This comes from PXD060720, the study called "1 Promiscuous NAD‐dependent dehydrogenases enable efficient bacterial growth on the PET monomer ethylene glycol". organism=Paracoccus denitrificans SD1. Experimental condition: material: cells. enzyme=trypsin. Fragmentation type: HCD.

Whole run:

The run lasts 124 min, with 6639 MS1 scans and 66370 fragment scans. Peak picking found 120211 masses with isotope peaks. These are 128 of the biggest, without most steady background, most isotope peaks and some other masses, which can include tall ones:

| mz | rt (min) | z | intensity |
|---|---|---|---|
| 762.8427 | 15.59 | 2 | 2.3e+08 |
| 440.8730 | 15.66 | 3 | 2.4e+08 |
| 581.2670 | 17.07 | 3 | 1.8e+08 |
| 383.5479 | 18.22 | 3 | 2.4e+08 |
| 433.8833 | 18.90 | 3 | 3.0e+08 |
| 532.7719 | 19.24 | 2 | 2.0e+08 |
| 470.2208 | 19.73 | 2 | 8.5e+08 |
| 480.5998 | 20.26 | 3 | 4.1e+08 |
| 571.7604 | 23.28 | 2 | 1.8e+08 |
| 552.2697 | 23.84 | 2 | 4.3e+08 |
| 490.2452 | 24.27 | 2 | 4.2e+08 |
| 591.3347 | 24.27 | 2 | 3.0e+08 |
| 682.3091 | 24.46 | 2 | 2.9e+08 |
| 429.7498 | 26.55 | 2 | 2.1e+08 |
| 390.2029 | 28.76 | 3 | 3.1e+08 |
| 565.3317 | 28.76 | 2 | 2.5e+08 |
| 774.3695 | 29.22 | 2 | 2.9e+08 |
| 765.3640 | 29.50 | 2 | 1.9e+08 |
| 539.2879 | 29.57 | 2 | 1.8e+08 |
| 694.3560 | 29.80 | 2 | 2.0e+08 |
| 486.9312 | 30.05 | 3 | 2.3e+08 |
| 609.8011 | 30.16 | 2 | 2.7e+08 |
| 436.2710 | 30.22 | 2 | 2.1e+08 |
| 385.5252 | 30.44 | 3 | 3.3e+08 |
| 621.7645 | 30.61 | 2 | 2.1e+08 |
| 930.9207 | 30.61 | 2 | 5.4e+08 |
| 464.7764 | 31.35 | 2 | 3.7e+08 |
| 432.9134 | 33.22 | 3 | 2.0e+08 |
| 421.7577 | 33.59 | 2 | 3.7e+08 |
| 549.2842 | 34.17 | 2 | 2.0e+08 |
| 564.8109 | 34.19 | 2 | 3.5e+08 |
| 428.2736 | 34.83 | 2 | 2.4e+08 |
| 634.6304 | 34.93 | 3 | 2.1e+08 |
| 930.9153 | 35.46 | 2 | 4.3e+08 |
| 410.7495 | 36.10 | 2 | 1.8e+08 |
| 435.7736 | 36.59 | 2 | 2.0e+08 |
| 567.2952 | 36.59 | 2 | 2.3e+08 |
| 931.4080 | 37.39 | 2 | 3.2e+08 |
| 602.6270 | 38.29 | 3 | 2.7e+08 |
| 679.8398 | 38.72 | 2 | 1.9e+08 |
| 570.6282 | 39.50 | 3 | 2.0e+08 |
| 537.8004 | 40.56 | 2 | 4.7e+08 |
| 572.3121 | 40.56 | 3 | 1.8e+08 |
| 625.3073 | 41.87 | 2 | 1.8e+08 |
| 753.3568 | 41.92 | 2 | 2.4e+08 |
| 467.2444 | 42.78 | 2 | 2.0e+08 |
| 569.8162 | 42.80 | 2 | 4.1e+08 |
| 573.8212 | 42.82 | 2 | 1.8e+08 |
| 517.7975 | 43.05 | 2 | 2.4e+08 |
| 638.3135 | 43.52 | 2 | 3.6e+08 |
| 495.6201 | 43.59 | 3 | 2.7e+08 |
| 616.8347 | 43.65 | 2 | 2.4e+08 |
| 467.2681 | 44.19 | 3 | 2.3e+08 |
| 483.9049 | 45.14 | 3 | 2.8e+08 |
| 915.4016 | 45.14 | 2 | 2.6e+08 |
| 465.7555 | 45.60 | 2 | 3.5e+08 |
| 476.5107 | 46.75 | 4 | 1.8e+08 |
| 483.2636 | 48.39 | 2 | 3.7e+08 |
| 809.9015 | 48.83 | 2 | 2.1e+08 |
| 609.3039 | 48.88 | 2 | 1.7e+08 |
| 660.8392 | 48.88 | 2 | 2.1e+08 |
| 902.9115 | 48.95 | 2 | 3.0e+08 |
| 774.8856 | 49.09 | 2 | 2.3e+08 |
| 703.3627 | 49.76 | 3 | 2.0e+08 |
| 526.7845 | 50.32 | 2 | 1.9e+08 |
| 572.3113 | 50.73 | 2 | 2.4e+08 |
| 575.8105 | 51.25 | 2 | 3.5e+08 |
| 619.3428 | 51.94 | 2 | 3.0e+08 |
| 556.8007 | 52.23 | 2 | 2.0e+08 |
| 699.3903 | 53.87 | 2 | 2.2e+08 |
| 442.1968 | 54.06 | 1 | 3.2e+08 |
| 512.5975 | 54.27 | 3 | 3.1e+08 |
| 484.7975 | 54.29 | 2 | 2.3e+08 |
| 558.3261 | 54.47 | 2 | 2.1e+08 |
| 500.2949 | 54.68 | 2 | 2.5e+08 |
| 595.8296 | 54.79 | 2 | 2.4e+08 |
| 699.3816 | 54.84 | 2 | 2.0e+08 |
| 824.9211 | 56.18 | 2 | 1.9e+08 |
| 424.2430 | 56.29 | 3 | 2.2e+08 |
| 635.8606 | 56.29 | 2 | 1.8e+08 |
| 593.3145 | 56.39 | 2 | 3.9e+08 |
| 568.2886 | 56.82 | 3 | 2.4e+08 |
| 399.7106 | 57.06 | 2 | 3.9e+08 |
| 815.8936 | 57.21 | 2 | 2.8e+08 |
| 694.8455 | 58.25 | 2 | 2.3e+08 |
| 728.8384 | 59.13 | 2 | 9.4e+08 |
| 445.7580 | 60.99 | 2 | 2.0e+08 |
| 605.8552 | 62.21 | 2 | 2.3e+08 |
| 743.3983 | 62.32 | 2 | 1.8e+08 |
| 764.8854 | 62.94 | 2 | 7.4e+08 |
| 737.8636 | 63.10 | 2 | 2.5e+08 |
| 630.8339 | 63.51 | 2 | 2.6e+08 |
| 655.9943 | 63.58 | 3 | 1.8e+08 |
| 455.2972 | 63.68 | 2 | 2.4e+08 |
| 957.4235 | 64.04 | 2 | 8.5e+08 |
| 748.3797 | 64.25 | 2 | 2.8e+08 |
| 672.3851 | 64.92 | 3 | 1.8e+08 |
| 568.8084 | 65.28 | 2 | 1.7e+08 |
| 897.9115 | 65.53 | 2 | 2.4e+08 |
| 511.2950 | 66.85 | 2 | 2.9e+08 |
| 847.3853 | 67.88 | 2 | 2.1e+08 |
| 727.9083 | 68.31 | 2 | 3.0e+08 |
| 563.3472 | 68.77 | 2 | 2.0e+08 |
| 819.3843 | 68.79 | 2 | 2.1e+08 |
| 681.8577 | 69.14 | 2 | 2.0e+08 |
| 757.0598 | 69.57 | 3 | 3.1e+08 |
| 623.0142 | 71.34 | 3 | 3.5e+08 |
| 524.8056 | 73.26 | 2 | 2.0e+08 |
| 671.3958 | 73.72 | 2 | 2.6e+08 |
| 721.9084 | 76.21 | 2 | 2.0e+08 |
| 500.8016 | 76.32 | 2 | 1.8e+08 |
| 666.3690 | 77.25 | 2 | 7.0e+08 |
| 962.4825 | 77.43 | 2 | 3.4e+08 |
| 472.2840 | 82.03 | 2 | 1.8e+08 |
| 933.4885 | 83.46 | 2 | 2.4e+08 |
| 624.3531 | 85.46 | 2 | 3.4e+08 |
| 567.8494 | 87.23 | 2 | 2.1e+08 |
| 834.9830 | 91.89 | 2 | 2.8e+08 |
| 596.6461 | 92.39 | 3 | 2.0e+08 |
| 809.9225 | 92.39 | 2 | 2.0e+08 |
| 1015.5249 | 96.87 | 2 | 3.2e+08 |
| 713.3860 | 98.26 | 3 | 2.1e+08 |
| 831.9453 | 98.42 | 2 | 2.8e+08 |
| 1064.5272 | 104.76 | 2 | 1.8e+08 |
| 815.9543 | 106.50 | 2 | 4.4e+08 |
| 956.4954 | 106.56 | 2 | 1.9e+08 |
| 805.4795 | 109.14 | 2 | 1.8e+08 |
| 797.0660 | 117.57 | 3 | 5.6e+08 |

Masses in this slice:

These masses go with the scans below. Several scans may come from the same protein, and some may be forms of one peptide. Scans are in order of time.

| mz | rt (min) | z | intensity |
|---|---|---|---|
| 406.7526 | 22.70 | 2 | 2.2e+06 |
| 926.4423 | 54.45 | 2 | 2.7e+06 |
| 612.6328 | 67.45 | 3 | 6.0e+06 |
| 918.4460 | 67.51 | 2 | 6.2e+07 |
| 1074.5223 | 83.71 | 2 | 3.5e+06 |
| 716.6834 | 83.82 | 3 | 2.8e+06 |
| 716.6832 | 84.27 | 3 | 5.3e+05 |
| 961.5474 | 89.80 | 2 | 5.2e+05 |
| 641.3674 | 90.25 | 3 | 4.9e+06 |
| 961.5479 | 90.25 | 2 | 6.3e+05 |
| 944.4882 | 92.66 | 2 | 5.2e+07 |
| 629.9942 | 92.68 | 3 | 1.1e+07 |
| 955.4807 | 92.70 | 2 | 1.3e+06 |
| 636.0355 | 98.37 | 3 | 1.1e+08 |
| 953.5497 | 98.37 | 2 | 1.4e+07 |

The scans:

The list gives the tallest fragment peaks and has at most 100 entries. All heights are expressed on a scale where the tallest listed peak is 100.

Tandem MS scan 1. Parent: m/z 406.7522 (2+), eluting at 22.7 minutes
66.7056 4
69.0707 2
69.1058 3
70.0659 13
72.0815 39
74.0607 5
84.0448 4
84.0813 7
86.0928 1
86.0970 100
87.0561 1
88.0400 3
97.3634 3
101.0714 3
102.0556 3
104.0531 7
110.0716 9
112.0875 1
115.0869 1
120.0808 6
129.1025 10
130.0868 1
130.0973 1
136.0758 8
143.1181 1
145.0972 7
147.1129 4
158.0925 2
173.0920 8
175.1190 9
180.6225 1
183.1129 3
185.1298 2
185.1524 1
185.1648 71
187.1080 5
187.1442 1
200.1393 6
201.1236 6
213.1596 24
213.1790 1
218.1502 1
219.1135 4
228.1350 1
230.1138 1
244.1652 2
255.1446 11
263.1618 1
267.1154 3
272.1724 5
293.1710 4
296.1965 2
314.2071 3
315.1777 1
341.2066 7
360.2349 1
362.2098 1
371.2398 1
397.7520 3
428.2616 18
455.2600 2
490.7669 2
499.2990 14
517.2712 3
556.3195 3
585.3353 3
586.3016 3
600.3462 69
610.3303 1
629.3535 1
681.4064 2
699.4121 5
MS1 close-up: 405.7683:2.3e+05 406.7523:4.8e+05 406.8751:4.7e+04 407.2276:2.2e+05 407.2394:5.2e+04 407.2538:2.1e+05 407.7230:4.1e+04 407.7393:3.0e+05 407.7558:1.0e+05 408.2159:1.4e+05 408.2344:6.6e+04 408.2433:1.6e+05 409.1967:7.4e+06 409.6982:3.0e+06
Suggested sequence: IVTAGVPR
ID confidence: near certain
From: Malate dehydrogenase (mdh, A1AZH9)
Ions assigned:
y(1)	175.1190
y(2)	272.1724
y(3)	371.2398
y(4)	428.2616
y(5)	499.2990
y(6)	600.3462
y(7)	699.4121
b(2)	213.1596
b(3)	314.2071
y(1)-NH3	158.0925
y(2)-NH3	255.1446
y(7)-H2O	681.4064
y(7)-H2O 2+	341.2066
b(3)-H2O	296.1965
a(2)	185.1648
precursor-H2O 2+	397.7520
int TA-CO	145.0972
int TA	173.0920
int VT-H2O	183.1129
int VT	201.1236
int AGV	228.1350
int TAG	230.1138
imm P	70.0659
imm V	72.0815
imm T	74.0607
imm L/I	86.0970
imm R-NH3	112.0875

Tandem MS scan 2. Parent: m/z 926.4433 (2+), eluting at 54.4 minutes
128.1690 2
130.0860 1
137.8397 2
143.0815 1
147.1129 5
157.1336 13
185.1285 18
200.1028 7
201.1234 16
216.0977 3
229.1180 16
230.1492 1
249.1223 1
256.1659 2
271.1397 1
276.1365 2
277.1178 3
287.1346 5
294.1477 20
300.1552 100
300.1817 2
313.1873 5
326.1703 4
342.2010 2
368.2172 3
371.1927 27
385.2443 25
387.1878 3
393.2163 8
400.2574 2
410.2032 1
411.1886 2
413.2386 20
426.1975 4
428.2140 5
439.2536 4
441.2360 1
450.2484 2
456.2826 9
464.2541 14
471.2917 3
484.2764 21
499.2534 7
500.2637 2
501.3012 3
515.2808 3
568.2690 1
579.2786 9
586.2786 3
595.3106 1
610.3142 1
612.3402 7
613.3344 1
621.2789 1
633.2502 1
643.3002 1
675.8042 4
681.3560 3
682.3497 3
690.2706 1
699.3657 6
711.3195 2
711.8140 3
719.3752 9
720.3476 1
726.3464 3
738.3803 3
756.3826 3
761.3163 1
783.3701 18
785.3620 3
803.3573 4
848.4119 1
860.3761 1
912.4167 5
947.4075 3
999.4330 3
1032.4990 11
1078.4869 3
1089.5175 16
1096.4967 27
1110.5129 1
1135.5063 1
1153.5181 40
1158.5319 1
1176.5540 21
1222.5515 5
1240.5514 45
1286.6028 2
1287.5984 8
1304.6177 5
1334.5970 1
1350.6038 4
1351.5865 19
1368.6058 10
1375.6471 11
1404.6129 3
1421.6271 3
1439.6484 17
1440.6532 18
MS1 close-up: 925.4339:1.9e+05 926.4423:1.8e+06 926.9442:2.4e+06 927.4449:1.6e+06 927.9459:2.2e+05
Suggested sequence: ALDIAQSGPSEGFDAVM[Oxidation]K
ID confidence: near certain
From: Malate dehydrogenase (mdh, A1AZH9)
Ions assigned:
y(1)	147.1129
y(2)	294.1477
y(3)	393.2163
y(4)	464.2541
y(5)	579.2786
y(6)	726.3464
y(7)	783.3701
y(8)	912.4167
y(10)	1096.4967
y(11)	1153.5181
y(12)	1240.5514
y(13)	1368.6058
y(14)	1439.6484
b(2)	185.1285
b(3)	300.1552
b(4)	413.2386
b(5)	484.2764
b(6)	612.3402
b(7)	699.3657
b(8)	756.3826
y(1)-NH3	130.0860
y(2)-CH4SO	230.1492
y(2)-H2O	276.1365
y(2)-NH3	277.1178
y(4)-CH4SO	400.2574
y(5)-CH4SO	515.2808
y(7)-CH4SO	719.3752
y(8)-CH4SO	848.4119
y(10)-CH4SO	1032.4990
y(10)-H2O	1078.4869
y(11)-CH4SO	1089.5175
y(11)-H2O	1135.5063
y(12)-CH4SO	1176.5540
y(12)-H2O	1222.5515
y(13)-CH4SO	1304.6177
y(13)-H2O	1350.6038
y(13)-NH3	1351.5865
y(13)-H2O 2+	675.8042
y(14)-CH4SO	1375.6471
y(14)-H2O	1421.6271
y(14)-H2O 2+	711.3195
y(14)-NH3 2+	711.8140
b(6)-NH3	595.3106
b(7)-H2O	681.3560
b(8)-H2O	738.3803
a(2)	157.1336
a(4)	385.2443
a(5)	456.2826
int AQ	200.1028
int LD-CO	201.1234
int QS	216.0977
int LD	229.1180
int AQS	287.1346
int IAQ	313.1873
int LDI	342.2010
int DIAQ	428.2140
int PSEGFD	633.2502
y(14) 13C	1440.6532

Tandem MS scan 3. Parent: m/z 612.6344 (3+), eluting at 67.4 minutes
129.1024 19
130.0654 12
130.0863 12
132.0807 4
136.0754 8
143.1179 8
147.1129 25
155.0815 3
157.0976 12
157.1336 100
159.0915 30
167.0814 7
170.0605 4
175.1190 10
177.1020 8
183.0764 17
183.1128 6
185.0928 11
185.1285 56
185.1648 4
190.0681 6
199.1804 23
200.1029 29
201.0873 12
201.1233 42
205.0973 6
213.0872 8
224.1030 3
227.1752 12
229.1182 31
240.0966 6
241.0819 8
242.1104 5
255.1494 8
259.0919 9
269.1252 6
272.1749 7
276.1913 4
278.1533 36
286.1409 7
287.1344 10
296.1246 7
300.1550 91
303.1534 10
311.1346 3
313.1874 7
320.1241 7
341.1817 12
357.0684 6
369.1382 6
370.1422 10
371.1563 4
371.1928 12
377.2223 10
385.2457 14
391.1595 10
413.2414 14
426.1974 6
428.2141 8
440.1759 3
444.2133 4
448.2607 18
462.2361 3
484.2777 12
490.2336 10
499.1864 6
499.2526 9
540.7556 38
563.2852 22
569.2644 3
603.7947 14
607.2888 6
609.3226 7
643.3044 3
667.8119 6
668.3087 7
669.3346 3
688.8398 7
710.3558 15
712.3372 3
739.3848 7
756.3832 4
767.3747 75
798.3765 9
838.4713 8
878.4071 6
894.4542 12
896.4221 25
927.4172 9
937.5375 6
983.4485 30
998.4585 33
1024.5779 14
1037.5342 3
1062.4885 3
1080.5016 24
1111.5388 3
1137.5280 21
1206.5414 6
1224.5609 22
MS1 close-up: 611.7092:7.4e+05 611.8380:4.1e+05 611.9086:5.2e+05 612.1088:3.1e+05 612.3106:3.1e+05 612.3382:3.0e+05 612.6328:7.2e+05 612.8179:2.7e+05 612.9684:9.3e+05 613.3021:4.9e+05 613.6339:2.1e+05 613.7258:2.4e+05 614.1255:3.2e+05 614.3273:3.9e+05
Compared with scan 2, this peptide measures about 15.99 Da lighter. Shared peaks include scan 2's b(2), b(3), b(4), b(5), b(8) and y(1). Moved by the same mass: scan 2's y(2) to 278.1533, y(3) to 377.2223, y(4) to 448.2607, y(5) to 563.2852, y(6) to 710.3558.
Suggested sequence: ALDIAQSGPSEGFDAVMK
ID confidence: near certain
From: Malate dehydrogenase (mdh, A1AZH9)
Ions assigned:
y(1)	147.1129
y(2)	278.1533
y(3)	377.2223
y(4)	448.2607
y(5)	563.2852
y(6)	710.3558
y(7)	767.3747
y(8)	896.4221
y(9)	983.4485
y(10)	1080.5016
y(10) 2+	540.7556
y(11)	1137.5280
y(11) 2+	569.2644
y(12)	1224.5609
y(14) 2+	712.3372
b(2)	185.1285
b(3)	300.1550
b(4)	413.2414
b(5)	484.2777
b(8)	756.3832
y(1)-H2O	129.1024
y(1)-NH3	130.0863
y(8)-H2O	878.4071
y(10)-H2O	1062.4885
y(12)-H2O	1206.5414
y(13)-H2O 2+	667.8119
a(2)	157.1336
a(4)	385.2457
int GP	155.0815
int PS-CO	157.0976
int PS-H2O	167.0814
int GF-CO	177.1020
int PS	185.0928
int AQ	200.1029
int LD-CO	201.1233
int GF	205.0973
int LD	229.1182
int AQS-H2O	269.1252
int DAV	286.1409
int AQS	287.1344
int IAQ	313.1874
int GFD	320.1241
int GPSE	371.1563
int GFDA	391.1595
int DIAQ	428.2141
y(13)-H2O 2+ 13C	668.3087

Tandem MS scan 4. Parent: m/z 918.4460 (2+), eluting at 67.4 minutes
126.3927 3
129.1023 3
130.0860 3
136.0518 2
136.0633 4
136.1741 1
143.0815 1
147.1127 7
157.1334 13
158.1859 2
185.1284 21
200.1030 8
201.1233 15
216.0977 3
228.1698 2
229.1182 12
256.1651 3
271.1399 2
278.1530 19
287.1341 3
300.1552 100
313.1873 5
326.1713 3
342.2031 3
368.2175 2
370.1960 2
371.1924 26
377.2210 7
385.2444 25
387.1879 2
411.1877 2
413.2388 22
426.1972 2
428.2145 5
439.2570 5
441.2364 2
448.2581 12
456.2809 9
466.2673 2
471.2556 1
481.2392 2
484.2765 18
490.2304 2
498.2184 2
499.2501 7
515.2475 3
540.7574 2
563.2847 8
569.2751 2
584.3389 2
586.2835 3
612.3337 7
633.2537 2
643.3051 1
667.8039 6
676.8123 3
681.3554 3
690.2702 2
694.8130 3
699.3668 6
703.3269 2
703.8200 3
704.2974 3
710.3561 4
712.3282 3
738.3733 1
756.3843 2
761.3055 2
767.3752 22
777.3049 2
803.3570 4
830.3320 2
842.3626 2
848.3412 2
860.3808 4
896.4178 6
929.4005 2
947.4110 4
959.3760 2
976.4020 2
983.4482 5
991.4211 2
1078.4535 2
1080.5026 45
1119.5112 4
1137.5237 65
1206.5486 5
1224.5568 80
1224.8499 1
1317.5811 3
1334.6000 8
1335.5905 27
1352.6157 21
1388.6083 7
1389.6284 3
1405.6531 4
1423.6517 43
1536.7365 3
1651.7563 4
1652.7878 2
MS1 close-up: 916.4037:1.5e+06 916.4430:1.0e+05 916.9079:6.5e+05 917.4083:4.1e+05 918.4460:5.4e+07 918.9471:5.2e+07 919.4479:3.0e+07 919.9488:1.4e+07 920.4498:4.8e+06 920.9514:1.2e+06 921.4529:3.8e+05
The same neutral mass as scan 3, at another charge and at about the same time. Recurring here: scan 3's y(7), y(8), y(9), y(10), y(10) 2+, y(11), y(12) and y(14) 2+.
Suggested sequence: ALDIAQSGPSEGFDAVMK
ID confidence: near certain
From: Malate dehydrogenase (mdh, A1AZH9)
Ions assigned:
y(1)	147.1127
y(2)	278.1530
y(3)	377.2210
y(4)	448.2581
y(5)	563.2847
y(6)	710.3561
y(7)	767.3752
y(8)	896.4178
y(9)	983.4482
y(10)	1080.5026
y(10) 2+	540.7574
y(11)	1137.5237
y(12)	1224.5568
y(13)	1352.6157
y(13) 2+	676.8123
y(14)	1423.6517
y(14) 2+	712.3282
y(15)	1536.7365
y(16)	1651.7563
b(2)	185.1284
b(3)	300.1552
b(4)	413.2388
b(5)	484.2765
b(6)	612.3337
b(7)	699.3668
b(8)	756.3843
y(1)-H2O	129.1023
y(1)-NH3	130.0860
y(11)-H2O	1119.5112
y(12)-H2O	1206.5486
y(13)-H2O	1334.6000
y(13)-NH3	1335.5905
y(13)-H2O 2+	667.8039
y(14)-H2O	1405.6531
y(14)-H2O 2+	703.3269
y(14)-NH3 2+	703.8200
b(5)-H2O	466.2673
b(7)-H2O	681.3554
b(8)-H2O	738.3733
a(2)	157.1334
a(4)	385.2444
a(5)	456.2809
a(6)	584.3389
int AQ	200.1030
int LD-CO	201.1233
int QS	216.0977
int LD	229.1182
int AQS	287.1341
int IAQ	313.1873
int LDI	342.2031
int DIAQ	428.2145
int PSEGFD	633.2537

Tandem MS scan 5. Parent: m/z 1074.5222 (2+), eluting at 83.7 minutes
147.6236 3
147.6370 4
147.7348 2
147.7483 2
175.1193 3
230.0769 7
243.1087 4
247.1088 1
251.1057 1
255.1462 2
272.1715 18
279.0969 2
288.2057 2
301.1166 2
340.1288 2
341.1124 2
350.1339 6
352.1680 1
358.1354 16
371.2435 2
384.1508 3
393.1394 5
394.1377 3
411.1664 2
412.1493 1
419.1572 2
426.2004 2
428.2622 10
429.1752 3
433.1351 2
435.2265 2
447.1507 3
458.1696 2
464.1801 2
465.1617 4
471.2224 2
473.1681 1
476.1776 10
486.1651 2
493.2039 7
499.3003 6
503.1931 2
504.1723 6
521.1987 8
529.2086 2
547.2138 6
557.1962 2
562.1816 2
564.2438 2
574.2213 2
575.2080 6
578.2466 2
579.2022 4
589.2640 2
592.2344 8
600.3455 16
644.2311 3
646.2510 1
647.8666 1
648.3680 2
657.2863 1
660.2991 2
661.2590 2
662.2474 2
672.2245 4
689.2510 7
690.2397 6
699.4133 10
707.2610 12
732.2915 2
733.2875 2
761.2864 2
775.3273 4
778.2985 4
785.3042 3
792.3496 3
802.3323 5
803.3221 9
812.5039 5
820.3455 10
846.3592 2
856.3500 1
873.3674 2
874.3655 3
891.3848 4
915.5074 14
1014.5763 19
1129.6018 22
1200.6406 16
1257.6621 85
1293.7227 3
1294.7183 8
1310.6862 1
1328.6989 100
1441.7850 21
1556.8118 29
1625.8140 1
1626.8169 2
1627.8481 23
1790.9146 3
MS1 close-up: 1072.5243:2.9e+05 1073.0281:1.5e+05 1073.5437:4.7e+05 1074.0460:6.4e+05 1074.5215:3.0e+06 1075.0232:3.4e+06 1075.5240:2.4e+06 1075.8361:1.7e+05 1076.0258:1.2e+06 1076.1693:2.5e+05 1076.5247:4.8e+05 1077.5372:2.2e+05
Relative to scan 1, the neutral mass is about 1335.54 Da heavier. The peaks in common include scan 1's y(1), y(2), y(3), y(4), y(5), y(6) and y(7).
Suggested sequence: GANDYADIAGADVCIVTAGVPR
ID confidence: very likely
From: Malate dehydrogenase (mdh, A1AZH9)
Ions assigned:
y(1)	175.1193
y(2)	272.1715
y(3)	371.2435
y(4)	428.2622
y(5)	499.3003
y(6)	600.3455
y(7)	699.4133
y(8)	812.5039
y(9)	915.5074
y(10)	1014.5763
y(11)	1129.6018
y(12)	1200.6406
y(13)	1257.6621
y(14)	1328.6989
y(15)	1441.7850
y(16)	1556.8118
y(17)	1627.8481
y(18)	1790.9146
b(3)	243.1087
b(4)	358.1354
b(5)	521.1987
b(6)	592.2344
b(7)	707.2610
b(8)	820.3455
b(9)	891.3848
y(2)-NH3	255.1462
y(14)-H2O	1310.6862
b(4)-H2O	340.1288
b(4)-NH3	341.1124
b(5)-H2O	503.1931
b(5)-NH3	504.1723
b(6)-H2O	574.2213
b(6)-NH3	575.2080
b(7)-H2O	689.2510
b(7)-NH3	690.2397
b(8)-H2O	802.3323
b(8)-NH3	803.3221
b(9)-H2O	873.3674
b(9)-NH3	874.3655
a(5)	493.2039
a(6)	564.2438
a(8)	792.3496
int ND	230.0769
int DY	279.0969
int AND	301.1166
int DYA	350.1339
int NDY	393.1394
int ANDY	464.1801
int DYAD	465.1617

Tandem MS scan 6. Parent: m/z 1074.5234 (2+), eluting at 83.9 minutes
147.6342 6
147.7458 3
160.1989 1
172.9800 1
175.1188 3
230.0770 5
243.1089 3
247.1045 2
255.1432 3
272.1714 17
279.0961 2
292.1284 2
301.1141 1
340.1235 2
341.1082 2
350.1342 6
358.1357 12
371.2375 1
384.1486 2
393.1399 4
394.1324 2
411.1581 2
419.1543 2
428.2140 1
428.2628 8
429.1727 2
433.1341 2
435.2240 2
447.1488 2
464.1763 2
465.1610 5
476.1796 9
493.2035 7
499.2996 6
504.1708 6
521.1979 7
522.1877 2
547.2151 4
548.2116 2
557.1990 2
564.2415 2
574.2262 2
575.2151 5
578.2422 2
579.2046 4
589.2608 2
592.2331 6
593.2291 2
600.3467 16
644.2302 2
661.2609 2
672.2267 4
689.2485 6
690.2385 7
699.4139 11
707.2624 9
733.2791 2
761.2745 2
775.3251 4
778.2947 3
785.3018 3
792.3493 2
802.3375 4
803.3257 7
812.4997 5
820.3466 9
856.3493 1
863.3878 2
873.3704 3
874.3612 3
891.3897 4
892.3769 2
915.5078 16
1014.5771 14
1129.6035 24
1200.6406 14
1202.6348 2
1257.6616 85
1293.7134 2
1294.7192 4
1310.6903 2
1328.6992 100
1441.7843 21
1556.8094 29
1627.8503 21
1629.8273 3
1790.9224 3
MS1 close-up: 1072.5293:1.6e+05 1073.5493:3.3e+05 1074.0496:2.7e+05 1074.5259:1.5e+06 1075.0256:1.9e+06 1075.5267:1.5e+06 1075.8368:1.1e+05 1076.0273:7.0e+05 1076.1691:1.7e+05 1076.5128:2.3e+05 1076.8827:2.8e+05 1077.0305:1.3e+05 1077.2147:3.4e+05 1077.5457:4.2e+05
The same precursor as scan 5 and at about the same time. Shared peaks include scan 5's y(11), y(12), y(13), y(14), y(15), y(16), y(17) and y(18).
Suggested sequence: GANDYADIAGADVCIVTAGVPR
ID confidence: very likely
From: Malate dehydrogenase (mdh, A1AZH9)
Ions assigned:
y(1)	175.1188
y(2)	272.1714
y(3)	371.2375
y(4)	428.2628
y(5)	499.2996
y(6)	600.3467
y(7)	699.4139
y(8)	812.4997
y(9)	915.5078
y(10)	1014.5771
y(11)	1129.6035
y(12)	1200.6406
y(13)	1257.6616
y(14)	1328.6992
y(15)	1441.7843
y(16)	1556.8094
y(17)	1627.8503
y(18)	1790.9224
b(3)	243.1089
b(4)	358.1357
b(5)	521.1979
b(6)	592.2331
b(7)	707.2624
b(8)	820.3466
b(9)	891.3897
y(2)-NH3	255.1432
y(14)-H2O	1310.6903
b(4)-H2O	340.1235
b(4)-NH3	341.1082
b(5)-NH3	504.1708
b(6)-H2O	574.2262
b(6)-NH3	575.2151
b(7)-H2O	689.2485
b(7)-NH3	690.2385
b(8)-H2O	802.3375
b(8)-NH3	803.3257
b(9)-H2O	873.3704
b(9)-NH3	874.3612
a(5)	493.2035
a(6)	564.2415
a(8)	792.3493
a(9)	863.3878
int ND	230.0770
int DY	279.0961
int AND	301.1141
int DYA	350.1342
int NDY	393.1399
int ANDY	464.1763
int DYAD	465.1610

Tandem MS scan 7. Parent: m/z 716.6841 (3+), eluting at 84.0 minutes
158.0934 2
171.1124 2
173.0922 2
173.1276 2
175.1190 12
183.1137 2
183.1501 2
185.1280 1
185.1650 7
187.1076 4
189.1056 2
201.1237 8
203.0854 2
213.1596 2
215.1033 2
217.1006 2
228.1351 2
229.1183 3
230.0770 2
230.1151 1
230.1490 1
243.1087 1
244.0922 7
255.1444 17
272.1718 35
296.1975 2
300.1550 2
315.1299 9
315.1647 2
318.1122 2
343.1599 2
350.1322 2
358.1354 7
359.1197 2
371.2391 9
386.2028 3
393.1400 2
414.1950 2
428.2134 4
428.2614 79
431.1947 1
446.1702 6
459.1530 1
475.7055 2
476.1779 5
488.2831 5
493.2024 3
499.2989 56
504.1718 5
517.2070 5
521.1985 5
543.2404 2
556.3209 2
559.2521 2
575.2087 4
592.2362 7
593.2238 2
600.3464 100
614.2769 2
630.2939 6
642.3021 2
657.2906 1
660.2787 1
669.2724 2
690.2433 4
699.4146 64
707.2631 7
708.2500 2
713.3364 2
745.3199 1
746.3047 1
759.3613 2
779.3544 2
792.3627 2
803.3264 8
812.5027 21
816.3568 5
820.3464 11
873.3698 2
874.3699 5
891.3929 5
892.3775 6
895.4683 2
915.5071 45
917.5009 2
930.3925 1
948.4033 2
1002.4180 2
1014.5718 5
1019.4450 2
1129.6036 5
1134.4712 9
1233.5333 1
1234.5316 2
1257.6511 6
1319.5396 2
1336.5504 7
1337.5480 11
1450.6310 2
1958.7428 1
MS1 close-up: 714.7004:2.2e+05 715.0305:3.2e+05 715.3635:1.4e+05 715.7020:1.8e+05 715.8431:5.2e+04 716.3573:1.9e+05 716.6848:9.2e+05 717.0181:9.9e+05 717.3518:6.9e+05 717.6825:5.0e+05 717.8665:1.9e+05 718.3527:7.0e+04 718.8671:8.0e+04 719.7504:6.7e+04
The same neutral mass as scan 5, in a different charge state and at about the same time. The peaks in common include that scan's y(5), y(6), y(7), y(8), y(9), y(10), y(11) and y(13).
Suggested sequence: GANDYADIAGADVCIVTAGVPR
ID confidence: very likely
From: Malate dehydrogenase (mdh, A1AZH9)
Ions assigned:
y(1)	175.1190
y(2)	272.1718
y(3)	371.2391
y(4)	428.2614
y(5)	499.2989
y(6)	600.3464
y(7)	699.4146
y(8)	812.5027
y(9)	915.5071
y(10)	1014.5718
y(11)	1129.6036
y(13)	1257.6511
b(3)	243.1087
b(4)	358.1354
b(5)	521.1985
b(6)	592.2362
b(7)	707.2631
b(8)	820.3464
b(10)	948.4033
b(11)	1019.4450
b(12)	1134.4712
b(13)	1233.5333
b(14)	1336.5504
y(1)-NH3	158.0934
y(2)-NH3	255.1444
b(5)-NH3	504.1718
b(6)-NH3	575.2087
b(7)-NH3	690.2433
b(8)-NH3	803.3264
b(9)-H2O	873.3698
b(10)-H2O	930.3925
b(11)-NH3	1002.4180
a(5)	493.2024
int TA	173.0922
int VT-CO	173.1276
int VT-H2O	183.1137
int IA	185.1280
int IV-CO	185.1650
int DV-CO	187.1076
int CI-CO	189.1056
int VT	201.1237
int VC	203.0854
int IV	213.1596
int DV	215.1033
int CI	217.1006
int AGV	228.1351
int DI	229.1183
int ND	230.0770
int TAG	230.1151
int GAD	244.0922
int ADI	300.1550
int AGAD	315.1299
int DVC	318.1122
int GADV	343.1599
int DYA	350.1322
int NDY	393.1400
int DVCI	431.1947
b(14) 13C	1337.5480

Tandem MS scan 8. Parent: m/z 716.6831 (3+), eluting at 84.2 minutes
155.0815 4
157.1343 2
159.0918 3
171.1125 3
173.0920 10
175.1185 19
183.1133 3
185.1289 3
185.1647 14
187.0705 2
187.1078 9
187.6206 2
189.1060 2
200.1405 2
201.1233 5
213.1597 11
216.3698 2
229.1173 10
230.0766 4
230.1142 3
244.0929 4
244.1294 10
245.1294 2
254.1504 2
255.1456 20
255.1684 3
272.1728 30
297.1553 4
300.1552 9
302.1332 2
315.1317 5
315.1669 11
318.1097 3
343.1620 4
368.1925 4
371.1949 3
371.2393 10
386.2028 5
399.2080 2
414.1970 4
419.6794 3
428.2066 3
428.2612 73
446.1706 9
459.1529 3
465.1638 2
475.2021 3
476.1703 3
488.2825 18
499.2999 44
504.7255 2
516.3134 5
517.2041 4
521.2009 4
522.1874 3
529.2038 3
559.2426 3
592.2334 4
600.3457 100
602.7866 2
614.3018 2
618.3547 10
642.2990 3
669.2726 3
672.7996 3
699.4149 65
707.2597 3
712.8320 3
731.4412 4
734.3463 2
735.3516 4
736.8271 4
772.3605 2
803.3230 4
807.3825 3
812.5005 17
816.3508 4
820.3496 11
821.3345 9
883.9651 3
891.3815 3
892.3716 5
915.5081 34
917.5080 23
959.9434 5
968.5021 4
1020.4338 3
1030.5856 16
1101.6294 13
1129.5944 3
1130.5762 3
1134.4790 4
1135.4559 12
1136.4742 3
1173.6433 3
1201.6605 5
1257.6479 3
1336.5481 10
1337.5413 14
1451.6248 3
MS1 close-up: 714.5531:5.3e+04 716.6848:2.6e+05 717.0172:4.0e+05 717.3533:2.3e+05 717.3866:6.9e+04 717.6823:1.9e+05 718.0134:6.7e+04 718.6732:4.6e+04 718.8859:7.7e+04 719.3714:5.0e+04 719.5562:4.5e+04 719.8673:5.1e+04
Same neutral mass as scan 5, in a different charge state and at about the same time. Recurring here: that scan's y(4), y(5), y(6), y(7), y(8), y(9), y(11) and y(13).
Suggested sequence: GANDYADIAGADVCIVTAGVPR
ID confidence: very likely
From: Malate dehydrogenase (mdh, A1AZH9)
Ions assigned:
y(1)	175.1185
y(2)	272.1728
y(3)	371.2393
y(4)	428.2612
y(5)	499.2999
y(6)	600.3457
y(7)	699.4149
y(8)	812.5005
y(9)	915.5081
y(11)	1129.5944
y(13)	1257.6479
b(5)	521.2009
b(6)	592.2334
b(7)	707.2597
b(8)	820.3496
b(9)	891.3815
b(12)	1134.4790
b(14)	1336.5481
y(2)-NH3	255.1456
b(8)-NH3	803.3230
int TA-H2O	155.0815
int IA-CO	157.1343
int TA	173.0920
int VT-H2O	183.1133
int IA	185.1289
int IV-CO	185.1647
int AD	187.0705
int VT	201.1233
int IV	213.1597
int DI	229.1173
int ND	230.0766
int TAG	230.1142
int GAD	244.0929
int GVP	254.1504
int ADI	300.1552
int AGAD	315.1317
int DVC	318.1097
int GADV	343.1620
int ADIA	371.1949
int DYAD	465.1638
b(14) 13C	1337.5413

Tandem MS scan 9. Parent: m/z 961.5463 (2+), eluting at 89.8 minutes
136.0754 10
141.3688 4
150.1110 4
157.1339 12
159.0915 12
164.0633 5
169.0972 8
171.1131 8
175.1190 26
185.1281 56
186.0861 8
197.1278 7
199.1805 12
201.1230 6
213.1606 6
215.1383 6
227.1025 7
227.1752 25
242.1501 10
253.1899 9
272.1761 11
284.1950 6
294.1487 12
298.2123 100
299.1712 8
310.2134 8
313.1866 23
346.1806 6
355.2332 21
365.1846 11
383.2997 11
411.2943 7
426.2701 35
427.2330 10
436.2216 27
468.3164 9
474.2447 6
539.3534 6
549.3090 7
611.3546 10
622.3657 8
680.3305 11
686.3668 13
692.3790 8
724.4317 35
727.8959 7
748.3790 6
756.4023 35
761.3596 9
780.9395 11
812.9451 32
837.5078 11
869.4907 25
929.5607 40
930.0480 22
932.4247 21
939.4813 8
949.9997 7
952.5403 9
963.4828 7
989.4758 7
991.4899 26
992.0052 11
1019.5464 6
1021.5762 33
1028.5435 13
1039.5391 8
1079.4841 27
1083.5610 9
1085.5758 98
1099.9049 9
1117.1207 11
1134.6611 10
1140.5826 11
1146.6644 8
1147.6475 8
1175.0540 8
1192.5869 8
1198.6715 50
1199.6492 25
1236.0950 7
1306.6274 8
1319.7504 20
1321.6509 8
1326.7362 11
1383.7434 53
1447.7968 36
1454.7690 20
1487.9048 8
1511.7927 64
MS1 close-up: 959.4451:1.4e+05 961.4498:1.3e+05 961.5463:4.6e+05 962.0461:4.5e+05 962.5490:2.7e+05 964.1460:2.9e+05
Suggested sequence: IALIGAGQIGGTLAHLAAM[Oxidation]K
ID confidence: near certain
From: Malate dehydrogenase (mdh, A1AZH9)
Ions assigned:
y(2)	294.1487
y(3)	365.1846
y(4)	436.2216
y(5)	549.3090
y(6)	686.3668
y(10)	1028.5435
y(11)	1085.5758
y(12)	1198.6715
y(13)	1326.7362
y(14)	1383.7434
y(14) 2+	692.3790
y(15)	1454.7690
y(15) 2+	727.8959
y(16)	1511.7927
y(16) 2+	756.4023
y(17) 2+	812.9451
y(18) 2+	869.4907
b(2)	185.1281
b(3)	298.2123
b(4)	411.2943
b(5)	468.3164
b(6)	539.3534
b(8)	724.4317
b(9)	837.5078
y(6)-CH4SO	622.3657
y(11)-CH4SO	1021.5762
y(12)-CH4SO	1134.6611
y(16)-CH4SO	1447.7968
a(2)	157.1339
a(4)	383.2997
precursor-H2O 2+	952.5403
int IG	171.1131
int GQ	186.0861
int TL-H2O	197.1278
int LI-CO	199.1805
int TL	215.1383
int LI	227.1752
int QI	242.1501
int LIG	284.1950
int GQI	299.1712
int ALIG	355.2332

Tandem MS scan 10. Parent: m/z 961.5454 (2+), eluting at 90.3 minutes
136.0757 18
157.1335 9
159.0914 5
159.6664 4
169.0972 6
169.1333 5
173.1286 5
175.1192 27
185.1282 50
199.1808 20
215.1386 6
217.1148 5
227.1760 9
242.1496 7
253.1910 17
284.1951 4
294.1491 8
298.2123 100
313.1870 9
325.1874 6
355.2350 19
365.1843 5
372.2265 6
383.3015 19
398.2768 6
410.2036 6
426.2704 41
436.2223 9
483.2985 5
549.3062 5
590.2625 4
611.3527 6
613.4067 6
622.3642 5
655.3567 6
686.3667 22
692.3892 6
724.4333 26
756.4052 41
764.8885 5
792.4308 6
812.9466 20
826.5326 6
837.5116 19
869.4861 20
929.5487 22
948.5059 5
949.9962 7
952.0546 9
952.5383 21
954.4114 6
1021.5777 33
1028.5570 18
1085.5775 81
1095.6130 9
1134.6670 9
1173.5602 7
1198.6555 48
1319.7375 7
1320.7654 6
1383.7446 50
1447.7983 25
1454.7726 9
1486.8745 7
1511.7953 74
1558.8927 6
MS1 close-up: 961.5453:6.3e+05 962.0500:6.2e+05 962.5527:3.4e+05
The same precursor as scan 9 and at about the same time. Shared peaks include scan 9's y(11), y(12), y(14), y(15), y(16), y(16) 2+, y(17) 2+ and y(18) 2+.
Suggested sequence: IALIGAGQIGGTLAHLAAM[Oxidation]K
ID confidence: near certain
From: Malate dehydrogenase (mdh, A1AZH9)
Ions assigned:
y(2)	294.1491
y(3)	365.1843
y(4)	436.2223
y(5)	549.3062
y(6)	686.3667
y(10)	1028.5570
y(11)	1085.5775
y(12)	1198.6555
y(14)	1383.7446
y(15)	1454.7726
y(16)	1511.7953
y(16) 2+	756.4052
y(17) 2+	812.9466
y(18) 2+	869.4861
b(2)	185.1282
b(3)	298.2123
b(8)	724.4333
b(9)	837.5116
b(16)	1486.8745
y(4)-CH4SO	372.2265
y(6)-CH4SO	622.3642
y(11)-CH4SO	1021.5777
y(12)-CH4SO	1134.6670
y(13)-NH3 2+	655.3567
y(14)-CH4SO	1319.7375
y(16)-CH4SO	1447.7983
a(2)	157.1335
precursor-CH4SO 2+	929.5487
precursor-H2O 2+	952.5383
int LI-CO	199.1808
int TL	215.1386
int LI	227.1760
int QI	242.1496
int LIG	284.1951
int ALIG	355.2350

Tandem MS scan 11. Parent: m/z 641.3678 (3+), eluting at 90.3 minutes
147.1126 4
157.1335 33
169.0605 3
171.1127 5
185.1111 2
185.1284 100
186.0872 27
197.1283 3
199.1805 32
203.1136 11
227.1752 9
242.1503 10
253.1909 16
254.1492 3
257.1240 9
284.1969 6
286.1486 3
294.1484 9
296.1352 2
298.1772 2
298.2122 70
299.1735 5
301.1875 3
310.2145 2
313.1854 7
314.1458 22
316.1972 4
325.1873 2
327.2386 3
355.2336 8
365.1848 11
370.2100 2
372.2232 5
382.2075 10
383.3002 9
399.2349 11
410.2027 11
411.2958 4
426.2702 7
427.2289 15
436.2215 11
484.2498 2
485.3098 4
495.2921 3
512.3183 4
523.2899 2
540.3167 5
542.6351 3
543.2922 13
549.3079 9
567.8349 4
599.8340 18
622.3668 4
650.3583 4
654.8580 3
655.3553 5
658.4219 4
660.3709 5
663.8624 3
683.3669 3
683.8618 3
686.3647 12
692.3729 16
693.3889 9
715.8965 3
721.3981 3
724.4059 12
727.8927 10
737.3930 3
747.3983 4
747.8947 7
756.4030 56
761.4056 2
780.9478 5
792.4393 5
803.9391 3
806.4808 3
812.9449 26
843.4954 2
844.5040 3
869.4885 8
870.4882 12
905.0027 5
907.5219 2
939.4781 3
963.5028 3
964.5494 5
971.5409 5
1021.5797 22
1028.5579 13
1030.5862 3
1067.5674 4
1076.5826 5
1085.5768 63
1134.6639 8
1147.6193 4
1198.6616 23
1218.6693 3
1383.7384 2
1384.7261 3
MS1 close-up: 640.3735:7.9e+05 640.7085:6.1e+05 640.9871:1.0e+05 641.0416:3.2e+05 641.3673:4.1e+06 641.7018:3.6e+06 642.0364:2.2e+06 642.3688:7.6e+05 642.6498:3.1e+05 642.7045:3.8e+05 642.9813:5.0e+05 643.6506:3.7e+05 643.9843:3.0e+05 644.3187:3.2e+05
Same neutral mass as scan 9, at another charge. Shared peaks include scan 9's y(11), y(12), y(14), y(14) 2+, y(15) 2+, y(16) 2+, y(17) 2+ and y(18) 2+.
Suggested sequence: IALIGAGQIGGTLAHLAAM[Oxidation]K
ID confidence: near certain
From: Malate dehydrogenase (mdh, A1AZH9)
Ions assigned:
y(1)	147.1126
y(2)	294.1484
y(3)	365.1848
y(4)	436.2215
y(5)	549.3079
y(6)	686.3647
y(8)	870.4882
y(9)	971.5409
y(10)	1028.5579
y(11)	1085.5768
y(11) 2+	543.2922
y(12)	1198.6616
y(12) 2+	599.8340
y(13) 2+	663.8624
y(14)	1383.7384
y(14) 2+	692.3729
y(15) 2+	727.8927
y(16) 2+	756.4030
y(17) 2+	812.9449
y(18) 2+	869.4885
y(19) 2+	905.0027
b(2)	185.1284
b(3)	298.2122
b(4)	411.2958
y(3)-CH4SO	301.1875
y(4)-CH4SO	372.2232
y(5)-CH4SO	485.3098
y(6)-CH4SO	622.3668
y(8)-NH3 2+	427.2289
y(11)-CH4SO	1021.5797
y(11)-H2O	1067.5674
y(12)-CH4SO	1134.6639
y(12)-CH4SO 2+	567.8349
y(13)-H2O 2+	654.8580
y(13)-NH3 2+	655.3553
y(14)-CH4SO 2+	660.3709
y(14)-H2O 2+	683.3669
y(14)-NH3 2+	683.8618
y(16)-CH4SO 2+	724.4059
y(16)-H2O 2+	747.3983
y(16)-NH3 2+	747.8947
y(17)-CH4SO 2+	780.9478
y(17)-H2O 2+	803.9391
a(2)	157.1335
a(4)	383.3002
int IG	171.1127
int GQ	186.0872
int LI-CO	199.1805
int LI	227.1752
int QI	242.1503
int AGQ	257.1240
int LIG	284.1969
int GQI	299.1735
int GAGQ	314.1458
int ALIG	355.2336
int AGQI	370.2100

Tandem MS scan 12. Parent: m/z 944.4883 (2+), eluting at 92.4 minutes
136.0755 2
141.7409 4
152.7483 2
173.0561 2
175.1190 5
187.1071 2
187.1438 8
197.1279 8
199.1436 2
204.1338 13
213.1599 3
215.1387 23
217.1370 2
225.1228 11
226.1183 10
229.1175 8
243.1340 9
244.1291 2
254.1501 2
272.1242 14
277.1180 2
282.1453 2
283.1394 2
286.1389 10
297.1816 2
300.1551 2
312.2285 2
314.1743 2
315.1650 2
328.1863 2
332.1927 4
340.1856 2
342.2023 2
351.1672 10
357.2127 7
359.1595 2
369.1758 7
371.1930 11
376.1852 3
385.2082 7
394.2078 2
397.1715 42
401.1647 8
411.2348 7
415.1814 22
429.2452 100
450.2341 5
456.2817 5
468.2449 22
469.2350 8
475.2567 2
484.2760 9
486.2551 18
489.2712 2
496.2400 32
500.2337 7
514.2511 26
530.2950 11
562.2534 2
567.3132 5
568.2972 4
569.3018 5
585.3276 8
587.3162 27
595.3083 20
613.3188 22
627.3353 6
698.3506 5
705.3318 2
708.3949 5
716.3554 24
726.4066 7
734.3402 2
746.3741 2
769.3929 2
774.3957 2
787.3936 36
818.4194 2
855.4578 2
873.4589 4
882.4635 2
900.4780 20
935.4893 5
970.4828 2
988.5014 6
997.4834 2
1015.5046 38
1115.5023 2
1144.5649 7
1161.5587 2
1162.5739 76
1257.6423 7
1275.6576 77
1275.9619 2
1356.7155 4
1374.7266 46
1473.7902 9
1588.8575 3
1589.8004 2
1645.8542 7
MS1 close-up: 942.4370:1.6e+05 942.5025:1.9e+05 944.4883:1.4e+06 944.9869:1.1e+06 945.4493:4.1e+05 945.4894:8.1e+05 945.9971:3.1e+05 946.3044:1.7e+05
Suggested sequence: ELGDVVLFDIAEGTPQGK
ID confidence: near certain
From: Malate dehydrogenase (mdh, A1AZH9)
Ions assigned:
y(2)	204.1338
y(3)	332.1927
y(4)	429.2452
y(5)	530.2950
y(6)	587.3162
y(7)	716.3554
y(8)	787.3936
y(9)	900.4780
y(10)	1015.5046
y(11)	1162.5739
y(12)	1275.6576
y(13)	1374.7266
y(14)	1473.7902
y(16)	1645.8542
b(2)	243.1340
b(3)	300.1551
b(4)	415.1814
b(5)	514.2511
b(6)	613.3188
b(7)	726.4066
b(9)	988.5014
y(2)-NH3	187.1071
y(3)-NH3	315.1650
y(4)-H2O	411.2348
y(6)-H2O	569.3018
y(7)-H2O	698.3506
y(9)-H2O	882.4635
y(11)-H2O	1144.5649
y(12)-H2O	1257.6423
y(13)-H2O	1356.7155
b(2)-H2O	225.1228
b(3)-H2O	282.1453
b(4)-H2O	397.1715
b(5)-H2O	496.2400
b(6)-H2O	595.3083
b(7)-H2O	708.3949
b(8)-H2O	855.4578
b(9)-H2O	970.4828
a(2)	215.1387
a(5)	486.2551
a(6)	585.3276
precursor-H2O 2+	935.4893
int GD	173.0561
int VV	199.1436
int VL	213.1599
int PQ	226.1183
int DI	229.1175
int GDV	272.1242
int PQG	283.1394
int LGD	286.1389
int VVL	312.2285
int GDVV	371.1930
int LFD	376.1852
int LGDV	385.2082
int VLFD	475.2567
int LFDI	489.2712

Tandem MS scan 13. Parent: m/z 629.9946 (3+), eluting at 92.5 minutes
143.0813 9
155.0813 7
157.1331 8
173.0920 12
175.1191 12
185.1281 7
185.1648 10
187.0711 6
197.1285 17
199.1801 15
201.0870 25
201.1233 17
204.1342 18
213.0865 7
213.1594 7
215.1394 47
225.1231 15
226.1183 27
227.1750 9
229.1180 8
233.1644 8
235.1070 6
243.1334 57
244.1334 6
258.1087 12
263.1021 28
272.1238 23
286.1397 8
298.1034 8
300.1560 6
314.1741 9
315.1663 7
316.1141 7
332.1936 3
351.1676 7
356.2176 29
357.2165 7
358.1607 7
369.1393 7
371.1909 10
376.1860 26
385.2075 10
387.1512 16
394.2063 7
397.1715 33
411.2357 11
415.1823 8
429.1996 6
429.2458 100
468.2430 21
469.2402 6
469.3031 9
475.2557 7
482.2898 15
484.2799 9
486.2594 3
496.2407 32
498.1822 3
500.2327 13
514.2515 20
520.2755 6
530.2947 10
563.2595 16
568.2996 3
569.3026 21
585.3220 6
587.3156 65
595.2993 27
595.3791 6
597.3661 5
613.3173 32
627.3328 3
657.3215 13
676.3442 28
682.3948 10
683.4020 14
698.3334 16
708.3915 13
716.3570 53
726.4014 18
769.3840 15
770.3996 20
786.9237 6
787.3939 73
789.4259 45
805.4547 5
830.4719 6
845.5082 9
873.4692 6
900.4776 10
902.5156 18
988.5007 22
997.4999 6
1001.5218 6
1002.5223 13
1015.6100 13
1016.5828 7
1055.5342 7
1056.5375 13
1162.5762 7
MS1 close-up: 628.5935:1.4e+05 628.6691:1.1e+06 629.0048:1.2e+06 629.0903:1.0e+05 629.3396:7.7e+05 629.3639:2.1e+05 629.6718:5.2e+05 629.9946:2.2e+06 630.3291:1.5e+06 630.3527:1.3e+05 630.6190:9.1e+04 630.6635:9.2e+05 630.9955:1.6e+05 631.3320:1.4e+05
The same neutral mass as scan 12, at another charge and at about the same time. Shared peaks include scan 12's y(3), y(4), y(5), y(6), y(7), y(8), y(9) and y(11).
Suggested sequence: ELGDVVLFDIAEGTPQGK
ID confidence: near certain
From: Malate dehydrogenase (mdh, A1AZH9)
Ions assigned:
y(2)	204.1342
y(3)	332.1936
y(4)	429.2458
y(5)	530.2947
y(6)	587.3156
y(7)	716.3570
y(8)	787.3939
y(8) 2+	394.2063
y(9)	900.4776
y(11)	1162.5762
b(2)	243.1334
b(3)	300.1560
b(4)	415.1823
b(5)	514.2515
b(6)	613.3173
b(7)	726.4014
b(8)	873.4692
b(9)	988.5007
y(3)-NH3	315.1663
y(4)-H2O	411.2357
y(6)-H2O	569.3026
y(8)-H2O	769.3840
y(10)-H2O	997.4999
b(2)-H2O	225.1231
b(4)-H2O	397.1715
b(5)-H2O	496.2407
b(7)-H2O	708.3915
a(2)	215.1394
a(5)	486.2594
a(6)	585.3220
int IA-CO	157.1331
int AE-CO	173.0920
int IA	185.1281
int VL-CO	185.1648
int EG	187.0711
int AE	201.0870
int DI-CO	201.1233
int VL	213.1594
int PQ	226.1183
int DI	229.1180
int FD-CO	235.1070
int AEG	258.1087
int FD	263.1021
int GDV	272.1238
int LGD	286.1397
int GDVV	371.1909
int LFD	376.1860
int LGDV	385.2075
int DIAE	429.1996
int VLFD	475.2557
Apparently also in the isolation window: ERLEELLGDFSIGHLR, 3+, precursor 628.67. Ions: y(1) 175.1191, b(5) 657.3215, y(6) 682.3948, b(6) 770.3996, y(9) 1001.5218, b(9) 1055.5342

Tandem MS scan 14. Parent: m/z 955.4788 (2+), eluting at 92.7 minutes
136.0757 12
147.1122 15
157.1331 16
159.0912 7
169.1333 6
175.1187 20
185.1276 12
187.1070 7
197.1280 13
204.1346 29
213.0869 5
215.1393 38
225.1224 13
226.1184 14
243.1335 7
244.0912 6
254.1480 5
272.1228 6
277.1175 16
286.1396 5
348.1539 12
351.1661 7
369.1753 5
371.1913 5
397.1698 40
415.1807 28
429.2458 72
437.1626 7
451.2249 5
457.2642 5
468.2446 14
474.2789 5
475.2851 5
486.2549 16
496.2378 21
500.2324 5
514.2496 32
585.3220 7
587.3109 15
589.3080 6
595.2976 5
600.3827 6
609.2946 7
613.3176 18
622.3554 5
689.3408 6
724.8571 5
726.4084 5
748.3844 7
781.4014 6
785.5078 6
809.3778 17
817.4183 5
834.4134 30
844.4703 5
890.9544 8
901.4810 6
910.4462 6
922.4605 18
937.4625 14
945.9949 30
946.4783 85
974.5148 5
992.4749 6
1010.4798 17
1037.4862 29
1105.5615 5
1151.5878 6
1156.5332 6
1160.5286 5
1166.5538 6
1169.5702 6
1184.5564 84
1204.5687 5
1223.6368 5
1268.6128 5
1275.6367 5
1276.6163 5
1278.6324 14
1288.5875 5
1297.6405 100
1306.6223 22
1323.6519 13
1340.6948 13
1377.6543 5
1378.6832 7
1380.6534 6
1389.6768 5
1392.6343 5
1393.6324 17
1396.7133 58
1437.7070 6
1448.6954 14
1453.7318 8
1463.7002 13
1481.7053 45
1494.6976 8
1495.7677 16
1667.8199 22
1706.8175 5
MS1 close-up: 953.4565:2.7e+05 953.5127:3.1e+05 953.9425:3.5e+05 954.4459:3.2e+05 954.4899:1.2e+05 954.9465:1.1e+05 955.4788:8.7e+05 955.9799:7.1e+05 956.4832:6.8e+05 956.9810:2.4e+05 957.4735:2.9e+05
Relative to scan 12, this peptide measures about 21.98 Da heavier. Recurring here: that scan's b(2), b(4), b(5), b(6), b(7), y(2), y(4) and y(6). Moved by the same mass: scan 12's y(8) to 809.3778, y(9) to 922.4605, y(10) to 1037.4862, y(11) to 1184.5564, y(12) to 1297.6405.
Suggested sequence: ELGDVVLFDIAEGTPQGK with a sodium ion in place of a proton (+21.982 Da) (unlocalised)
ID confidence: very likely
From: Malate dehydrogenase (mdh, A1AZH9)
Ions assigned:
y(1)	147.1122
y(2)	204.1346
y(4)	429.2458
y(6)	587.3109
y(8)	809.3778
y(9)	922.4605
y(10)	1037.4862
y(11)	1184.5564
y(12)	1297.6405
y(13)	1396.7133
y(14)	1495.7677
y(14) 2+	748.3844
y(16)	1667.8199
y(16) 2+	834.4134
y(17) 2+	890.9544
b(2)	243.1335
b(4)	415.1807
b(5)	514.2496
b(6)	613.3176
b(7)	726.4084
b(12)	1323.6519
b(13)	1380.6534
b(14)	1481.7053
b(16)	1706.8175
y(2)-NH3	187.1070
y(11)-H2O	1166.5538
y(13)-H2O	1378.6832
b(2)-H2O	225.1224
b(4)-H2O	397.1698
b(5)-H2O	496.2378
b(6)-H2O	595.2976
b(14)-H2O	1463.7002
a(2)	215.1393
a(5)	486.2549
a(6)	585.3220
precursor-H2O 2+	946.4783
int IA-CO	157.1331
int IA	185.1276
int PQ	226.1184
int GDV	272.1228
int LGD	286.1396
int GDVV	371.1913

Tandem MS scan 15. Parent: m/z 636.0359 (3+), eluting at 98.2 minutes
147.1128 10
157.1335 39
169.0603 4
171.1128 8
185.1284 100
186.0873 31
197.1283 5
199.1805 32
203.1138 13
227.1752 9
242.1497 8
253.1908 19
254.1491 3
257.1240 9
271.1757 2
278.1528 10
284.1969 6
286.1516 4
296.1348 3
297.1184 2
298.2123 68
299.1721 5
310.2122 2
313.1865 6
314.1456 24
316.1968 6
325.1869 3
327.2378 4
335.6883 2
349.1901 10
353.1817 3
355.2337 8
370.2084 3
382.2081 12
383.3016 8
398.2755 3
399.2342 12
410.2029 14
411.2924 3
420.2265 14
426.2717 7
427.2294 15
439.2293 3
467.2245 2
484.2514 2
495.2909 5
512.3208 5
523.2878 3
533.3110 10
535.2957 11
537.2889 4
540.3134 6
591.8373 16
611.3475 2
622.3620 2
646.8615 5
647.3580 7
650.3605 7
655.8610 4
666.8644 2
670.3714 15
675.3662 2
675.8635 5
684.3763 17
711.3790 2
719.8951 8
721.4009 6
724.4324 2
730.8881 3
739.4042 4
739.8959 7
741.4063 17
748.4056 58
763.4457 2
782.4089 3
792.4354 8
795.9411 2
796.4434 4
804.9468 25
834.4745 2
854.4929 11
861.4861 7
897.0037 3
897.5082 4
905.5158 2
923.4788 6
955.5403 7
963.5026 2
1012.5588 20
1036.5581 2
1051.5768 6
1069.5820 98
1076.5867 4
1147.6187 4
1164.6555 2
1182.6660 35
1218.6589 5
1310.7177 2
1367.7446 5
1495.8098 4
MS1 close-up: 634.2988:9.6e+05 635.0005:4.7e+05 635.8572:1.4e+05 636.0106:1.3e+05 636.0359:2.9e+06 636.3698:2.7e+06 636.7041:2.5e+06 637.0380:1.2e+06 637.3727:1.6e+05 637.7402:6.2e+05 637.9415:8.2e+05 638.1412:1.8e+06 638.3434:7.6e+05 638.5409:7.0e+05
Against scan 10, the neutral mass is about 15.99 Da lighter. Shared peaks include scan 10's b(2), b(3) and b(8). Moved by the same mass: that scan's y(2) to 278.1528, y(3) to 349.1901, y(4) to 420.2265, y(5) to 533.3110, y(6) to 670.3714.
Suggested sequence: IALIGAGQIGGTLAHLAAMK
ID confidence: near certain
From: Malate dehydrogenase (mdh, A1AZH9)
Ions assigned:
y(1)	147.1128
y(2)	278.1528
y(3)	349.1901
y(4)	420.2265
y(5)	533.3110
y(6)	670.3714
y(6) 2+	335.6883
y(7)	741.4063
y(8)	854.4929
y(9)	955.5403
y(10)	1012.5588
y(11)	1069.5820
y(11) 2+	535.2957
y(12)	1182.6660
y(12) 2+	591.8373
y(13)	1310.7177
y(13) 2+	655.8610
y(14)	1367.7446
y(14) 2+	684.3763
y(15) 2+	719.8951
y(16)	1495.8098
y(16) 2+	748.4056
y(17) 2+	804.9468
y(18) 2+	861.4861
y(19) 2+	897.0037
b(2)	185.1284
b(3)	298.2123
b(4)	411.2924
b(8)	724.4324
y(11)-H2O	1051.5768
y(12)-H2O	1164.6555
y(13)-H2O 2+	646.8615
y(13)-NH3 2+	647.3580
y(14)-H2O 2+	675.3662
y(14)-NH3 2+	675.8635
y(15)-NH3 2+	711.3790
y(16)-H2O 2+	739.4042
y(16)-NH3 2+	739.8959
y(17)-H2O 2+	795.9411
a(2)	157.1335
a(4)	383.3016
int IG	171.1128
int GQ	186.0873
int LI-CO	199.1805
int LI	227.1752
int QI	242.1497
int AGQ	257.1240
int LIG	284.1969
int GQI	299.1721
int GAGQ	314.1456
int ALIG	355.2337
int AGQI	370.2084
y(17)-H2O 2+ 13C	796.4434
y(19) 2+ 13C	897.5082

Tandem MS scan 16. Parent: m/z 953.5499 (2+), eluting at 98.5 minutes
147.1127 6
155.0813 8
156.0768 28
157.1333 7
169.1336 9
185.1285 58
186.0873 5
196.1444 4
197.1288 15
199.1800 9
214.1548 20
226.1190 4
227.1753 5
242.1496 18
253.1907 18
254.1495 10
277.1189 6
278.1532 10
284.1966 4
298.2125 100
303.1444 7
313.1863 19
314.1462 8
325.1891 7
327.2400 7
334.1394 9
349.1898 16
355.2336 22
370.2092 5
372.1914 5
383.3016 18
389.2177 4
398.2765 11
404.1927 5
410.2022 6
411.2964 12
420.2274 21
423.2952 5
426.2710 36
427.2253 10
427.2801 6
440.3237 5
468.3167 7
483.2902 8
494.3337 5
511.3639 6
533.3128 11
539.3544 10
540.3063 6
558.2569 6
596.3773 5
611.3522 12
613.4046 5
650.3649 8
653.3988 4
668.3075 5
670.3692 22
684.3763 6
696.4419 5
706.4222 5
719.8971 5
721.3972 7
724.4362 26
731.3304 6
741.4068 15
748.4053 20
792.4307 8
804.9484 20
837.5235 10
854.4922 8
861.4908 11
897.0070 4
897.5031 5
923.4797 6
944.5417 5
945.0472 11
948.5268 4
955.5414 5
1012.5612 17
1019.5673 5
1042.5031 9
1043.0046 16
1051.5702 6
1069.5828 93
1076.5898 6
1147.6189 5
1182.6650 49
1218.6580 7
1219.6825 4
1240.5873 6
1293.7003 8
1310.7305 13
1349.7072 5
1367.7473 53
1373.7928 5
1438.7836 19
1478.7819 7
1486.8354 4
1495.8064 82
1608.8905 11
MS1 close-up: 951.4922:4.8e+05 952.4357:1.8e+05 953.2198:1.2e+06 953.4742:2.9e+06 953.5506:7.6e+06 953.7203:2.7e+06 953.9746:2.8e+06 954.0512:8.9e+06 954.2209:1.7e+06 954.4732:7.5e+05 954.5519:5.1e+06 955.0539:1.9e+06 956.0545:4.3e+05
Same neutral mass as scan 15, at another charge and at about the same time. The peaks in common include scan 15's y(14), y(14) 2+, y(15) 2+, y(16), y(16) 2+, y(17) 2+, y(18) 2+ and y(19) 2+.
Suggested sequence: IALIGAGQIGGTLAHLAAMK
ID confidence: near certain
From: Malate dehydrogenase (mdh, A1AZH9)
Ions assigned:
y(1)	147.1127
y(2)	278.1532
y(3)	349.1898
y(4)	420.2274
y(5)	533.3128
y(6)	670.3692
y(7)	741.4068
y(8)	854.4922
y(9)	955.5414
y(10)	1012.5612
y(11)	1069.5828
y(12)	1182.6650
y(13)	1310.7305
y(14)	1367.7473
y(14) 2+	684.3763
y(15)	1438.7836
y(15) 2+	719.8971
y(16)	1495.8064
y(16) 2+	748.4053
y(17)	1608.8905
y(17) 2+	804.9484
y(18) 2+	861.4908
y(19) 2+	897.0070
b(2)	185.1285
b(3)	298.2125
b(4)	411.2964
b(5)	468.3167
b(6)	539.3544
b(7)	596.3773
b(8)	724.4362
b(9)	837.5235
b(15)	1373.7928
y(11)-H2O	1051.5702
y(13)-NH3	1293.7003
y(16)-NH3	1478.7819
b(8)-H2O	706.4222
a(2)	157.1333
a(4)	383.3016
a(5)	440.3237
a(6)	511.3639
a(8)	696.4419
precursor-H2O 2+	944.5417
int GQ	186.0873
int LI-CO	199.1800
int QI-CO	214.1548
int LI	227.1753
int QI	242.1496
int LIG	284.1966
int GAGQ	314.1462
int ALIG	355.2336
int AGQI	370.2092
y(19) 2+ 13C	897.5031

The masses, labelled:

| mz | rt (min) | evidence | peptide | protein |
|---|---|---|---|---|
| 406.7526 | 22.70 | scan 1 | IVTAGVPR | mdh |
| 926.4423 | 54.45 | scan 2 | ALDIAQSGPSEGFDAVM[Oxidation]K | mdh |
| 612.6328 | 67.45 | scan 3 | ALDIAQSGPSEGFDAVMK | mdh |
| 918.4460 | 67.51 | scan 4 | ALDIAQSGPSEGFDAVMK | mdh |
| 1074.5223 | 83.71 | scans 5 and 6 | GANDYADIAGADVCIVTAGVPR | mdh |
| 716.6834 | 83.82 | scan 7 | GANDYADIAGADVCIVTAGVPR | mdh |
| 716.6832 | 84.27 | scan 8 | GANDYADIAGADVCIVTAGVPR | mdh |
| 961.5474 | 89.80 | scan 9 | IALIGAGQIGGTLAHLAAM[Oxidation]K | mdh |
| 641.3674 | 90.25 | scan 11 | IALIGAGQIGGTLAHLAAM[Oxidation]K | mdh |
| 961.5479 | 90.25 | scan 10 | IALIGAGQIGGTLAHLAAM[Oxidation]K | mdh |
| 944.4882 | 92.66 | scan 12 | ELGDVVLFDIAEGTPQGK | mdh |
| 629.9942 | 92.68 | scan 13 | ELGDVVLFDIAEGTPQGK | mdh |
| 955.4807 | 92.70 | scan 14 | ELGDVVLFDIAEGTPQGK and a sodium ion in place of a proton (+21.982 Da), position not fixed by the fragments | mdh |
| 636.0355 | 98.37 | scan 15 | IALIGAGQIGGTLAHLAAMK | mdh |
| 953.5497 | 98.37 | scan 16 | IALIGAGQIGGTLAHLAAMK | mdh |

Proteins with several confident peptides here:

- Scans 1, 2, 3, 4, 5, 6, 7, 8, 9, 10, 11, 12, 13, 14, 15 and 16: 5 peptides of Malate dehydrogenase (mdh, A1AZH9). These scans cover residues 6-83 of its 320 residues.